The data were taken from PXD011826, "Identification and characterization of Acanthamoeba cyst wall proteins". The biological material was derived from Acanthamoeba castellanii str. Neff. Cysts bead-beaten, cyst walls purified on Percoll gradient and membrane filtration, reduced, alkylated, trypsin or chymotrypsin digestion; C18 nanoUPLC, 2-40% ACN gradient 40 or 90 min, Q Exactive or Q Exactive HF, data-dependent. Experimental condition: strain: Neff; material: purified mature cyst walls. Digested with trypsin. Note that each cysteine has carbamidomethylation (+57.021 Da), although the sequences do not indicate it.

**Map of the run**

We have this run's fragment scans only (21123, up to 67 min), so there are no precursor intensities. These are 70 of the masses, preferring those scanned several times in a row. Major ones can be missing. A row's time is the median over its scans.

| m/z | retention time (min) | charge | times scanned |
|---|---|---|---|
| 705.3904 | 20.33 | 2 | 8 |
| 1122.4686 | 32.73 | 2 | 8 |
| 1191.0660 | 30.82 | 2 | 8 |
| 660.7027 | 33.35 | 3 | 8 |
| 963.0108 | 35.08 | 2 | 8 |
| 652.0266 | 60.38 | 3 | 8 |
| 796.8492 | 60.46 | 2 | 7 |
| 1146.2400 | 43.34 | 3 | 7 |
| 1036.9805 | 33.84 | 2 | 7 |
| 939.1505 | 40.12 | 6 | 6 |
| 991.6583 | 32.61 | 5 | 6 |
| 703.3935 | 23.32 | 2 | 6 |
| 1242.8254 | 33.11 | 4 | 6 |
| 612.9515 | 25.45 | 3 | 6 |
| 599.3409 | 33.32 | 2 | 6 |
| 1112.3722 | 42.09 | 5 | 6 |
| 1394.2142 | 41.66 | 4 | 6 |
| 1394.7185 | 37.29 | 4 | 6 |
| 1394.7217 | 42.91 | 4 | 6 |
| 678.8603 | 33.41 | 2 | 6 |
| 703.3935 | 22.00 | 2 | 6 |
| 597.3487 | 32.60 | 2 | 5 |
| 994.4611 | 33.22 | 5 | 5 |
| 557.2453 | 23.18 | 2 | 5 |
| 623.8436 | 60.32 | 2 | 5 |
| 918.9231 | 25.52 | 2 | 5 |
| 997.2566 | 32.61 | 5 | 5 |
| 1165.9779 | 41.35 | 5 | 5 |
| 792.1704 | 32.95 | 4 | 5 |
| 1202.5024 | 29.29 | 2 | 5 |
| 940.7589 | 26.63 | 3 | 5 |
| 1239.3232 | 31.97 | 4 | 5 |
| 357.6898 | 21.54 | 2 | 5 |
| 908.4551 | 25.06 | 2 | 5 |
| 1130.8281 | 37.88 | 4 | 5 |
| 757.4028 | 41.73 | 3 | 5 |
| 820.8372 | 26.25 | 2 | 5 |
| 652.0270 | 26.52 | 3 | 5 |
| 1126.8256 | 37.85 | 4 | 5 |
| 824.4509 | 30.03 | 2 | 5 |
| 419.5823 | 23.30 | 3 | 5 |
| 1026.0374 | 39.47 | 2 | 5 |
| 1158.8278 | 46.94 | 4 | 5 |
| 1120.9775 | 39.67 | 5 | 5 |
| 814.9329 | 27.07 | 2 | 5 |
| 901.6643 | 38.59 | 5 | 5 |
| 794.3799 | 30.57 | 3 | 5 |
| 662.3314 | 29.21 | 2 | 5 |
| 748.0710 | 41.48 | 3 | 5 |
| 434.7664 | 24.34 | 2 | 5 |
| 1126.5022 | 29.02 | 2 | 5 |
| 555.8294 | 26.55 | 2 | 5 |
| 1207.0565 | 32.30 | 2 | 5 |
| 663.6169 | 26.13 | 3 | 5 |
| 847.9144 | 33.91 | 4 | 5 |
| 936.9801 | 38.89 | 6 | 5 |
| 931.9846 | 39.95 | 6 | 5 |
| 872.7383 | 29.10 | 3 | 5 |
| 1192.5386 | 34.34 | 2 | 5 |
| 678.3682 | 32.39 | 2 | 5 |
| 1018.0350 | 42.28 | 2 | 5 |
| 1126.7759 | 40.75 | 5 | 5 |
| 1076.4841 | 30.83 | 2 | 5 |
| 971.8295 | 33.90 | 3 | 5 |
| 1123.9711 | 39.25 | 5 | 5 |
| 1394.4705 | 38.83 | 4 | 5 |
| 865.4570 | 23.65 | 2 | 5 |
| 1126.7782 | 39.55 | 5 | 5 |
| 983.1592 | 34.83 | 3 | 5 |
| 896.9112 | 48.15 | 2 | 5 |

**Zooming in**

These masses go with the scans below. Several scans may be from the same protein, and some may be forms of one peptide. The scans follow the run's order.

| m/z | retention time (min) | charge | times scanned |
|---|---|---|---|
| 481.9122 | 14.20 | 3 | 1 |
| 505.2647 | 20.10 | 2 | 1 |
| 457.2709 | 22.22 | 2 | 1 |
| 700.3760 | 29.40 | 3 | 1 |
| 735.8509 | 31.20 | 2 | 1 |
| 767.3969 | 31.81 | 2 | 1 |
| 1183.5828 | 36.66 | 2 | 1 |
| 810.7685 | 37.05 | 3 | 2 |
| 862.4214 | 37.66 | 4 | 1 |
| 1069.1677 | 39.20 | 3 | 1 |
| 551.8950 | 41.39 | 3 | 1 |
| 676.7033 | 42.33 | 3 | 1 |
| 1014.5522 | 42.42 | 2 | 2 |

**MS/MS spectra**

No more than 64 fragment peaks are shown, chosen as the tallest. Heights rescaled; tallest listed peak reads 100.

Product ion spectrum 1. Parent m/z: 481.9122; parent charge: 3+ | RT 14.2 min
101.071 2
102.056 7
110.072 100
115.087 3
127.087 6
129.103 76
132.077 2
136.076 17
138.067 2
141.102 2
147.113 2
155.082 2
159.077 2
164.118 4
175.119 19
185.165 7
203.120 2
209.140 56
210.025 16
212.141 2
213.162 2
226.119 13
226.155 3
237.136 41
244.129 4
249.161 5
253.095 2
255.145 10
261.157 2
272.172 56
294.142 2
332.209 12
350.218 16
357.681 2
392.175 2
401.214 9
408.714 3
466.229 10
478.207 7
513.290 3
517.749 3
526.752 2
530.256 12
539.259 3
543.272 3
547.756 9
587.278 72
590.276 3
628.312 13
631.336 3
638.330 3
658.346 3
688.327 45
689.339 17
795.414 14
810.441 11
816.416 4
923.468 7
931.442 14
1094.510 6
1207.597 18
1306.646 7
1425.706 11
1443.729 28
Top candidate: HVIYDKTGEEPR (prob. 99%)
Source protein: E1 ubiquitin-activating enzyme (ACA1_261410, L8GHQ6)
Fragment assignments:
imm(E)	102.056
imm(H)	110.072
imm(Y)	136.076
internal-TG	159.077
y1	175.119
internal-VI-28	185.165
a2	209.140
internal-VI	213.162
b2	237.136
internal-DK	244.129
y2-17	255.145
y2	272.172
y5^2+	294.142
b3-18	332.209
b3	350.218
y3	401.214
y7^2+	408.714
y8^2+	466.229
b4	513.290
y4	530.256
y9^2+	547.756
y5	587.278
b5	628.312
y6	688.327
y7	816.416
y8	931.442
y9	1094.510
y10	1207.597
y11	1306.646
prec	1443.729

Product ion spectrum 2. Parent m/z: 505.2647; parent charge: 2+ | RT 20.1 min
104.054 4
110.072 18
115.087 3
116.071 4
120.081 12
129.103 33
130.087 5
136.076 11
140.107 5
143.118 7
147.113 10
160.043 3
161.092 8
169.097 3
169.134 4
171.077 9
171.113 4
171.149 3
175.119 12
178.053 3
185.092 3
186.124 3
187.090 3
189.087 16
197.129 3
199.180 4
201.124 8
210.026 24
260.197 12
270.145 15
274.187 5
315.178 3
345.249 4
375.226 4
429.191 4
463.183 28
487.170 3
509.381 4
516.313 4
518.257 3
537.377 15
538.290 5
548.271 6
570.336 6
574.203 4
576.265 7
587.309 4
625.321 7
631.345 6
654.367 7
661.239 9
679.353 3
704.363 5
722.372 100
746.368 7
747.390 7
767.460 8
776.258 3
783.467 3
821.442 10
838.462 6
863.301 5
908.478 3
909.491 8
Top candidate: TSVPSYDLK (prob. 99%)
Source protein: E1 ubiquitin-activating enzyme (ACA1_261410, L8GHQ6)
Fragment assignments:
y1-18	129.103
y1-17	130.087
imm(Y)	136.076
y1	147.113
a2	161.092
b2-18	171.077
b2	189.087
y2	260.197
b3-18	270.145
y3	375.226
internal-PSYD	463.183
y4	538.290
internal-PSYDL	576.265
y5	625.321
y6-18	704.363
y6	722.372
y7	821.442
y8	908.478

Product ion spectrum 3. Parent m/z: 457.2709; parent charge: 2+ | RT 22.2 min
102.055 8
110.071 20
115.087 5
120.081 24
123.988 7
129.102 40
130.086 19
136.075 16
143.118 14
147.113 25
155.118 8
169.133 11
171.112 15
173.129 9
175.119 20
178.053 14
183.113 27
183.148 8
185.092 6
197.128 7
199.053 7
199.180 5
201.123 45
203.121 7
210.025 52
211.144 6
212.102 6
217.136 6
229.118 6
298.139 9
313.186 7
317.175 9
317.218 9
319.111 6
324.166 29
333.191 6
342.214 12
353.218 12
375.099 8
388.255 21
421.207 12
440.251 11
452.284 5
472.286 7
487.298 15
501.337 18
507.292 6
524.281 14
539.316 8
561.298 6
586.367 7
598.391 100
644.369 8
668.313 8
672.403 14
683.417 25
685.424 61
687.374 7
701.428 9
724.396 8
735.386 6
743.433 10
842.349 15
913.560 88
Top candidate: EVSPLAAVK (prob. 98%)
Source protein: E1 ubiquitin-activating enzyme (ACA1_261410, L8GHQ6)
Fragment assignments:
a1	102.055
y1-18	129.102
y1-17	130.086
y1	147.113
a2	201.123
b2	229.118
b3-18	298.139
y3	317.218
internal-PLAA	353.218
y4	388.255
internal-PLAAV	452.284
y5	501.337
y6	598.391
y7	685.424

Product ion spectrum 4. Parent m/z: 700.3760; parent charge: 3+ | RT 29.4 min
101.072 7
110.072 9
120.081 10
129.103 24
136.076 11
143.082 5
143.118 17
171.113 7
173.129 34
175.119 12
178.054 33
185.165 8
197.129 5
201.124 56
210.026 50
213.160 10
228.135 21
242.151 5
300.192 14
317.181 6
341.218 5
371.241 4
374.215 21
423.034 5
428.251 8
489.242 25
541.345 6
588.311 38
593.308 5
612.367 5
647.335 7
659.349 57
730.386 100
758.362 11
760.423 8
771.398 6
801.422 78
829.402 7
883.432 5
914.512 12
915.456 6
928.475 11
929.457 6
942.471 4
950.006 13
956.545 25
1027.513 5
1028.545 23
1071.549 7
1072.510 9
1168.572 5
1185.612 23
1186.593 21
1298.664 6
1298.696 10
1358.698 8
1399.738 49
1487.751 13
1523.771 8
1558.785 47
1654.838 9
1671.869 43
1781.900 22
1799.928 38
Top candidate: SLVQLAESDKNLAAAVDQAR (prob. 75%); or none of these (prob. 25%)
Fragment assignments:
imm(Q)	101.072
internal-AA	143.082
internal-AV-28	143.118
internal-AV	171.113
a2	173.129
y1	175.119
internal-LV-28	185.165
b2	201.124
internal-LV	213.160
internal-VQ	228.135
internal-QL	242.151
b3	300.192
internal-LVQ	341.218
y3	374.215
b4	428.251
y4	489.242
y5	588.311
b11^2+	593.308
b6	612.367
y6	659.349
y7	730.386
y8	801.422
y9	914.512
y18^2+	950.006
y10	1028.545
b11	1185.612
b12	1298.696
y13	1358.698
y14	1487.751
y15	1558.785
y16-17	1654.838
y16	1671.869
y17	1799.928

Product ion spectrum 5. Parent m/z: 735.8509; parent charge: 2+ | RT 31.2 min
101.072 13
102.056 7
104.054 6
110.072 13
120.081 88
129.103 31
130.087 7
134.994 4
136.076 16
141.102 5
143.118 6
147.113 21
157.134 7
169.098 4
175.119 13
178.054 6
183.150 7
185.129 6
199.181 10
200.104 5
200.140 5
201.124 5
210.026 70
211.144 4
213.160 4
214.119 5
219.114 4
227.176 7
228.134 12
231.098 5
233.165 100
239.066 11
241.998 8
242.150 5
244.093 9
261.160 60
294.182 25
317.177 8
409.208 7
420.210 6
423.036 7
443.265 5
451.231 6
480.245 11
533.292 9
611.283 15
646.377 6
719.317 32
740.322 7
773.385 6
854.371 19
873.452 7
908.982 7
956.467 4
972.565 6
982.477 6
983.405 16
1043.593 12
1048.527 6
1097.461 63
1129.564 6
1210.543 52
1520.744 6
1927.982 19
Top candidate: FLLNENEMADFK (prob. 99%)
Source protein: Transaldolase (ACA1_263160, L8H436)
Fragment assignments:
imm(E)	102.056
imm(M)	104.054
imm(F)	120.081
y1-18	129.103
y1-17	130.087
y1	147.113
internal-LL-28	199.181
internal-LN-28	200.140
internal-LL	227.176
internal-LN	228.134
a2	233.165
internal-NE	244.093
b2	261.160
y2	294.182
y3	409.208
y4	480.245
y5	611.283
y6	740.322
y7	854.371
y8	983.405
y9	1097.461
y10	1210.543

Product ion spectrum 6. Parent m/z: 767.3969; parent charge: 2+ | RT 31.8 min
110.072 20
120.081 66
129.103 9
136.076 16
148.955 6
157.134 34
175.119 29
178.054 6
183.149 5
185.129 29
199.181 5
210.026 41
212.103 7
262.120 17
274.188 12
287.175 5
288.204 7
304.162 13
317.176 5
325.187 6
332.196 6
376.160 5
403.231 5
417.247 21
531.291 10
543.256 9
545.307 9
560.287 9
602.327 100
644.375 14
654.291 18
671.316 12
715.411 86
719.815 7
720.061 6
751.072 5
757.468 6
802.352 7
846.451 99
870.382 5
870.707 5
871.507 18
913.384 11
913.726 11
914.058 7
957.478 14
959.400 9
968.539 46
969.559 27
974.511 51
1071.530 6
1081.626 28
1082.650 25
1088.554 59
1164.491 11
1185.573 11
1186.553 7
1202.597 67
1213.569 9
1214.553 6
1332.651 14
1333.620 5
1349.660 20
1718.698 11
Top candidate: ALFNNQMLGQLER (prob. 99%)
Source protein: HTH cro/C1-type domain-containing protein (ACA1_183230, L8H776)
Fragment assignments:
imm(F)	120.081
a2	157.134
y1	175.119
b2	185.129
internal-FN	262.120
y2	304.162
b3	332.196
internal-FNN	376.160
y3	417.247
b5-17	543.256
y4	545.307
b5	560.287
y5	602.327
b6-17	671.316
y6	715.411
b7-17	802.352
y7	846.451
y8-17	957.478
y8	974.511
y9-17	1071.530
y9	1088.554
y10-17	1185.573
y10	1202.597
y11-17	1332.651
y11	1349.660

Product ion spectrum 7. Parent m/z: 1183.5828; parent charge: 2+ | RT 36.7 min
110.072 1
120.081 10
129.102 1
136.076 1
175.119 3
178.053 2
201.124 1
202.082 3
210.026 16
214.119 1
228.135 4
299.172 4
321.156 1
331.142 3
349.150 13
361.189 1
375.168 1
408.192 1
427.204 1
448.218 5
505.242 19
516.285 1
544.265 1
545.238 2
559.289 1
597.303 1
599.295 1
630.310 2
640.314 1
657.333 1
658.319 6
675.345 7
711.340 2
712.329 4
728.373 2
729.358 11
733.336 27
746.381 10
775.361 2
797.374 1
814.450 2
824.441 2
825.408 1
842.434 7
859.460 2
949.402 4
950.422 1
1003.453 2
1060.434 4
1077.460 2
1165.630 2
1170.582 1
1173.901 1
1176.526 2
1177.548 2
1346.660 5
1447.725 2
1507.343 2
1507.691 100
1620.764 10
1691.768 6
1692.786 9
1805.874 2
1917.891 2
Top candidate: NSFVNLALPSFVQSEPMPCTK (prob. 99%)
Source protein: E1 ubiquitin-activating enzyme (ACA1_261410, L8GHQ6)
Fragment assignments:
imm(F)	120.081
y1-18	129.102
b2	202.082
internal-VN	214.119
internal-NL	228.135
internal-NLA	299.172
a3	321.156
b3-18	331.142
b3	349.150
y3	408.192
b4	448.218
y4	505.242
b5-17	545.238
internal-PSFVQ	559.289
b6-18	657.333
b6-17	658.319
b6	675.345
b7-18	728.373
b7-17	729.358
y6	733.336
b7	746.381
b8-17	842.434
b8	859.460
y8	949.402
y9-17	1060.434
y9	1077.460
y10	1176.526
y13	1507.691
y14	1620.764

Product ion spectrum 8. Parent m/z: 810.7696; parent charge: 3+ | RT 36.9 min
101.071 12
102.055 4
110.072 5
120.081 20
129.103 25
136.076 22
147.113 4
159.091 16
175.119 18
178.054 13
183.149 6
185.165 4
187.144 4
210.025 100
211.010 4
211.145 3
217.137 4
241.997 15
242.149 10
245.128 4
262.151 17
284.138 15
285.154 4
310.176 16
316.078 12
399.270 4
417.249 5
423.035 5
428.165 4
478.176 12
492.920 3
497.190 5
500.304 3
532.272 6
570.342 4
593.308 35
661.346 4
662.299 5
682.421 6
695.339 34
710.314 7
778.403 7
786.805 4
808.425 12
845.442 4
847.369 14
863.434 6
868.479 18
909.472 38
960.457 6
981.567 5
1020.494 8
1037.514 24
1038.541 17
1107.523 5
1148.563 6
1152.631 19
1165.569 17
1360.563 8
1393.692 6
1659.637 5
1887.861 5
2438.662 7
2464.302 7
Top candidate: KLQAQLGELGNLQQTLYDLER (prob. 99%)
Source protein: Transcriptional repressor TUP1, putative (ACA1_359710, L8HEZ3)
Fragment assignments:
imm(Q)	101.071
imm(E)	102.055
imm(Y)	136.076
y1	175.119
internal-LGN	285.154
y3	417.249
y4	532.272
b6	682.421
y5	695.339
y6	808.425
b8	868.479
y7	909.472
b9	981.567
y8-17	1020.494
y8	1037.514
y9-17	1148.563
b11	1152.631
y9	1165.569

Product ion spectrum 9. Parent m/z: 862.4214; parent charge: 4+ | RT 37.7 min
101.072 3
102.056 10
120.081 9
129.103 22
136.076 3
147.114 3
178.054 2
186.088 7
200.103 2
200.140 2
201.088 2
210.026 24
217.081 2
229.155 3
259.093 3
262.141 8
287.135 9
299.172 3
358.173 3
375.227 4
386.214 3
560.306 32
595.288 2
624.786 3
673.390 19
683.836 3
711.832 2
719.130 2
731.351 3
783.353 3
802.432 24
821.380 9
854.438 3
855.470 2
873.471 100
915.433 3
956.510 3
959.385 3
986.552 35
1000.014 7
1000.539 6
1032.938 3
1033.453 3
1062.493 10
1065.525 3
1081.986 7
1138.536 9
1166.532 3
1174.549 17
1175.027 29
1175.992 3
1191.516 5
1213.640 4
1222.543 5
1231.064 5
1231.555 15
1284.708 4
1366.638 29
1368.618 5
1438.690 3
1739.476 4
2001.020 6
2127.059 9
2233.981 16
Top candidate: IKSGETDTTEEGAEDDEQKVANLIAELGQLDK (prob. 99%)
Source protein: E1 ubiquitin-activating enzyme (ACA1_261410, L8GHQ6)
Fragment assignments:
imm(Q)	101.072
imm(E)	102.056
y1-18	129.103
y1	147.114
internal-AN	186.088
internal-AE	201.088
internal-TD	217.081
internal-EE	259.093
y2	262.141
internal-ANL	299.172
y3	375.227
y5	560.306
b12^2+	624.786
y6	673.390
b7	731.351
b22^3+	783.353
y7	802.432
y8-18	855.470
y8	873.471
b9-18	915.433
b18-18^2+	959.385
y9	986.552
y18^2+	1000.014
b10	1062.493
b20^2+	1081.986
b23-17^2+	1222.543
b23^2+	1231.064
b12-17	1231.555
y12	1284.708
b21	2233.981

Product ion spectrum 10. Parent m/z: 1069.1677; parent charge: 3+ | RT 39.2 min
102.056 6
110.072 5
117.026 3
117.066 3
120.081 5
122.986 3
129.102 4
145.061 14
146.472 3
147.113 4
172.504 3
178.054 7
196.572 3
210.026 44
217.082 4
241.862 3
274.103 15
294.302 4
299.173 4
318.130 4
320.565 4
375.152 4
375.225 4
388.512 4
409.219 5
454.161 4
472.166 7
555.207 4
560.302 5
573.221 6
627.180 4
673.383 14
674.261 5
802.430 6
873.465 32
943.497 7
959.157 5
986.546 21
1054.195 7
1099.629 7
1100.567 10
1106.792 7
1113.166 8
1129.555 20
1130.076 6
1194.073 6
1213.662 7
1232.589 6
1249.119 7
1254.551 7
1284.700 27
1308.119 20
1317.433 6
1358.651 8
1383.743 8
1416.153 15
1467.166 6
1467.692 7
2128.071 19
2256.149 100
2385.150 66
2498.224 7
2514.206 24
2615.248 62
Relative to scan 9, the neutral mass is about 241.18 Da lighter. Shared peaks include that scan's y1, y3, y5, y6, y7, y8, y9 and y12.
Top candidate: SGETDTTEEGAEDDEQKVANLIAELGQLDK (prob. 99%)
Source protein: E1 ubiquitin-activating enzyme (ACA1_261410, L8GHQ6)
Fragment assignments:
imm(E)	102.056
a2	117.066
y1-18	129.102
b2	145.061
y1	147.113
internal-TD	217.082
b3	274.103
internal-TDT	318.130
b4	375.152
y3	375.225
b5-18	472.166
y5	560.302
b6-18	573.221
y6	673.383
b7-18	674.261
y7	802.430
y8	873.465
y9	986.546
y10	1099.629
y11	1213.662
y23-17^2+	1249.119
y12	1284.700
y24^2+	1308.119
y25^2+	1358.651
b27^2+	1416.153
y19	2128.071
y21	2256.149
y22	2385.150
y23	2514.206
y24	2615.248

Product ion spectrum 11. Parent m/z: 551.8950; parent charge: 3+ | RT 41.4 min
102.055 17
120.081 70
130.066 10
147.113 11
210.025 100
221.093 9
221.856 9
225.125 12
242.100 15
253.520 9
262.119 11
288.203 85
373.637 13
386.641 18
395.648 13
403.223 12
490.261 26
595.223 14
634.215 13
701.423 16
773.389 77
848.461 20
Top candidate: no confident match

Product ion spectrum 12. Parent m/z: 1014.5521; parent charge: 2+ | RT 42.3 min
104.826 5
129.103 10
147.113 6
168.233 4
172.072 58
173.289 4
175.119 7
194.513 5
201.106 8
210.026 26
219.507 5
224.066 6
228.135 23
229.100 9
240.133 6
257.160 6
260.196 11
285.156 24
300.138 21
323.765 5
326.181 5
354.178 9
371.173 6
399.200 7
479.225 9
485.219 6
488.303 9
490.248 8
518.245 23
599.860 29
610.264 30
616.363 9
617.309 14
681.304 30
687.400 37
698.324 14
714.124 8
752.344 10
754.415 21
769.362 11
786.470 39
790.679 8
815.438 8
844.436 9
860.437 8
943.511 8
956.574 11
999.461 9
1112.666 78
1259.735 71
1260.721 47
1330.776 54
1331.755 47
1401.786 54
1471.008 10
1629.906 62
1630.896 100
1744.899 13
Top candidate: GNLNPMAAFVGGIVAQEVIK (prob. 99%)
Source protein: E1 ubiquitin-activating enzyme (ACA1_261410, L8GHQ6)
Fragment assignments:
y1-18	129.103
y1	147.113
b2	172.072
internal-PM-28	201.106
internal-NL	228.135
internal-PM	229.100
a3	257.160
y2	260.196
b3	285.156
internal-PMA	300.138
internal-PMAA	371.173
b4	399.200
b5-17	479.225
y4	488.303
internal-PMAAF	518.245
b6-17	610.264
y5	616.363
internal-PMAAFV	617.309
b7-17	681.304
y6	687.400
b7	698.324
b8-17	752.344
b8	769.362
y7	786.470
y9	956.574
y11	1112.666
y12	1259.735
y13	1330.776
y14	1401.786
y16	1629.906
y16 M+1	1630.896

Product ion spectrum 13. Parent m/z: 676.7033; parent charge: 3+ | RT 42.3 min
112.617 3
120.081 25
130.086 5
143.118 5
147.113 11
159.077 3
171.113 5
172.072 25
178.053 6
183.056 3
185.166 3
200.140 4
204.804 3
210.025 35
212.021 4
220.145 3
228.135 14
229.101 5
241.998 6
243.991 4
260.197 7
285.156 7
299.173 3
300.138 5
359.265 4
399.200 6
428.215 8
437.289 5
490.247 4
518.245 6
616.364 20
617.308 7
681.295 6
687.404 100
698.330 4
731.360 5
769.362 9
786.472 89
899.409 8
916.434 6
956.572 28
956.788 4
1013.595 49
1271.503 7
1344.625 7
Same neutral mass as scan 12, at another charge and at about the same time. Recurring here: scan 12's b7, b8, y1, y2, y5, y6, y7 and y9.
Top candidate: GNLNPMAAFVGGIVAQEVIK (prob. 99%)
Source protein: E1 ubiquitin-activating enzyme (ACA1_261410, L8GHQ6)
Fragment assignments:
imm(F)	120.081
y1-17	130.086
internal-GI-28	143.118
y1	147.113
internal-GI	171.113
b2	172.072
internal-NL-28	200.140
internal-NL	228.135
internal-PM	229.101
y2	260.197
b3	285.156
internal-VAQ	299.173
internal-PMA	300.138
y3	359.265
b4	399.200
internal-VAQE	428.215
internal-PMAAF	518.245
y5	616.364
internal-PMAAFV	617.308
y6	687.404
b7	698.330
b8	769.362
y7	786.472
b9-17	899.409
b9	916.434
y9	956.572
y10	1013.595

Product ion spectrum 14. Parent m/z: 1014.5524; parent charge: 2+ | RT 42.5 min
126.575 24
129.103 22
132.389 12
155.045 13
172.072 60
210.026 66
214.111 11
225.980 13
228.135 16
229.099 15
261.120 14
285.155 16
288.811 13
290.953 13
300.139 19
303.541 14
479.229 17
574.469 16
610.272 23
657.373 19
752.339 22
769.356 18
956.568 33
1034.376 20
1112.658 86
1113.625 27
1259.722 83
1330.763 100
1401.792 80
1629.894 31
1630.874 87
The same precursor as scan 12 and at about the same time. The peaks in common include scan 12's b3, b8, y9, y11, y12, y13, y14 and y16.
Top candidate: GNLNPMAAFVGGIVAQEVIK (prob. 90%)
Source protein: E1 ubiquitin-activating enzyme (ACA1_261410, L8GHQ6)
Fragment assignments:
y1-18	129.103
b2-17	155.045
b2	172.072
internal-PM	229.099
b3	285.155
b5-17	479.229
b6-17	610.272
y13-17^2+	657.373
b8-17	752.339
b8	769.356
y9	956.568
y11	1112.658
y12	1259.722
y13	1330.763
y14	1401.792
y16	1629.894

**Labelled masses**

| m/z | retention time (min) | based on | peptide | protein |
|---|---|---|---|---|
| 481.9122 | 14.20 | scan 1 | HVIYDKTGEEPR | E1 ubiquitin-activating enzyme (L8GHQ6) |
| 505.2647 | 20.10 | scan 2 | TSVPSYDLK | E1 ubiquitin-activating enzyme (L8GHQ6) |
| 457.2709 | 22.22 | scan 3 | EVSPLAAVK | E1 ubiquitin-activating enzyme (L8GHQ6) |
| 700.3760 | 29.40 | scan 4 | SLVQLAESDKNLAAAVDQAR (uncertain) | - |
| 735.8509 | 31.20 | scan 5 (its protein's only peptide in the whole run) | FLLNENEMADFK | Transaldolase (L8H436) (rests on one peptide) |
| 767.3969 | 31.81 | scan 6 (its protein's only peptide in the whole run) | ALFNNQMLGQLER | HTH cro/C1-type domain-containing protein (L8H776) (rests on one peptide) |
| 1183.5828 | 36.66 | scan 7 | NSFVNLALPSFVQSEPMPCTK | E1 ubiquitin-activating enzyme (L8GHQ6) |
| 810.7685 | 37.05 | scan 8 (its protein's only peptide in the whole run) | KLQAQLGELGNLQQTLYDLER | Transcriptional repressor TUP1, putative (L8HEZ3) (rests on one peptide) |
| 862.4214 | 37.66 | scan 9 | IKSGETDTTEEGAEDDEQKVANLIAELGQLDK | E1 ubiquitin-activating enzyme (L8GHQ6) |
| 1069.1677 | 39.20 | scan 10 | SGETDTTEEGAEDDEQKVANLIAELGQLDK | E1 ubiquitin-activating enzyme (L8GHQ6) |
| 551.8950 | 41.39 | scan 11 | no label | - |
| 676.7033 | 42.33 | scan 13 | GNLNPMAAFVGGIVAQEVIK | E1 ubiquitin-activating enzyme (L8GHQ6) |
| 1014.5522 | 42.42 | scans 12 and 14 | GNLNPMAAFVGGIVAQEVIK | E1 ubiquitin-activating enzyme (L8GHQ6) |

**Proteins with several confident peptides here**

- Scans 1, 2, 3, 7, 9, 10, 12, 13 and 14: 7 peptides of E1 ubiquitin-activating enzyme (ACA1_261410, L8GHQ6). These scans cover residues 175-186, 243-251, 381-400, 794-825, 918-938 and 1016-1024 of its 1055 residues.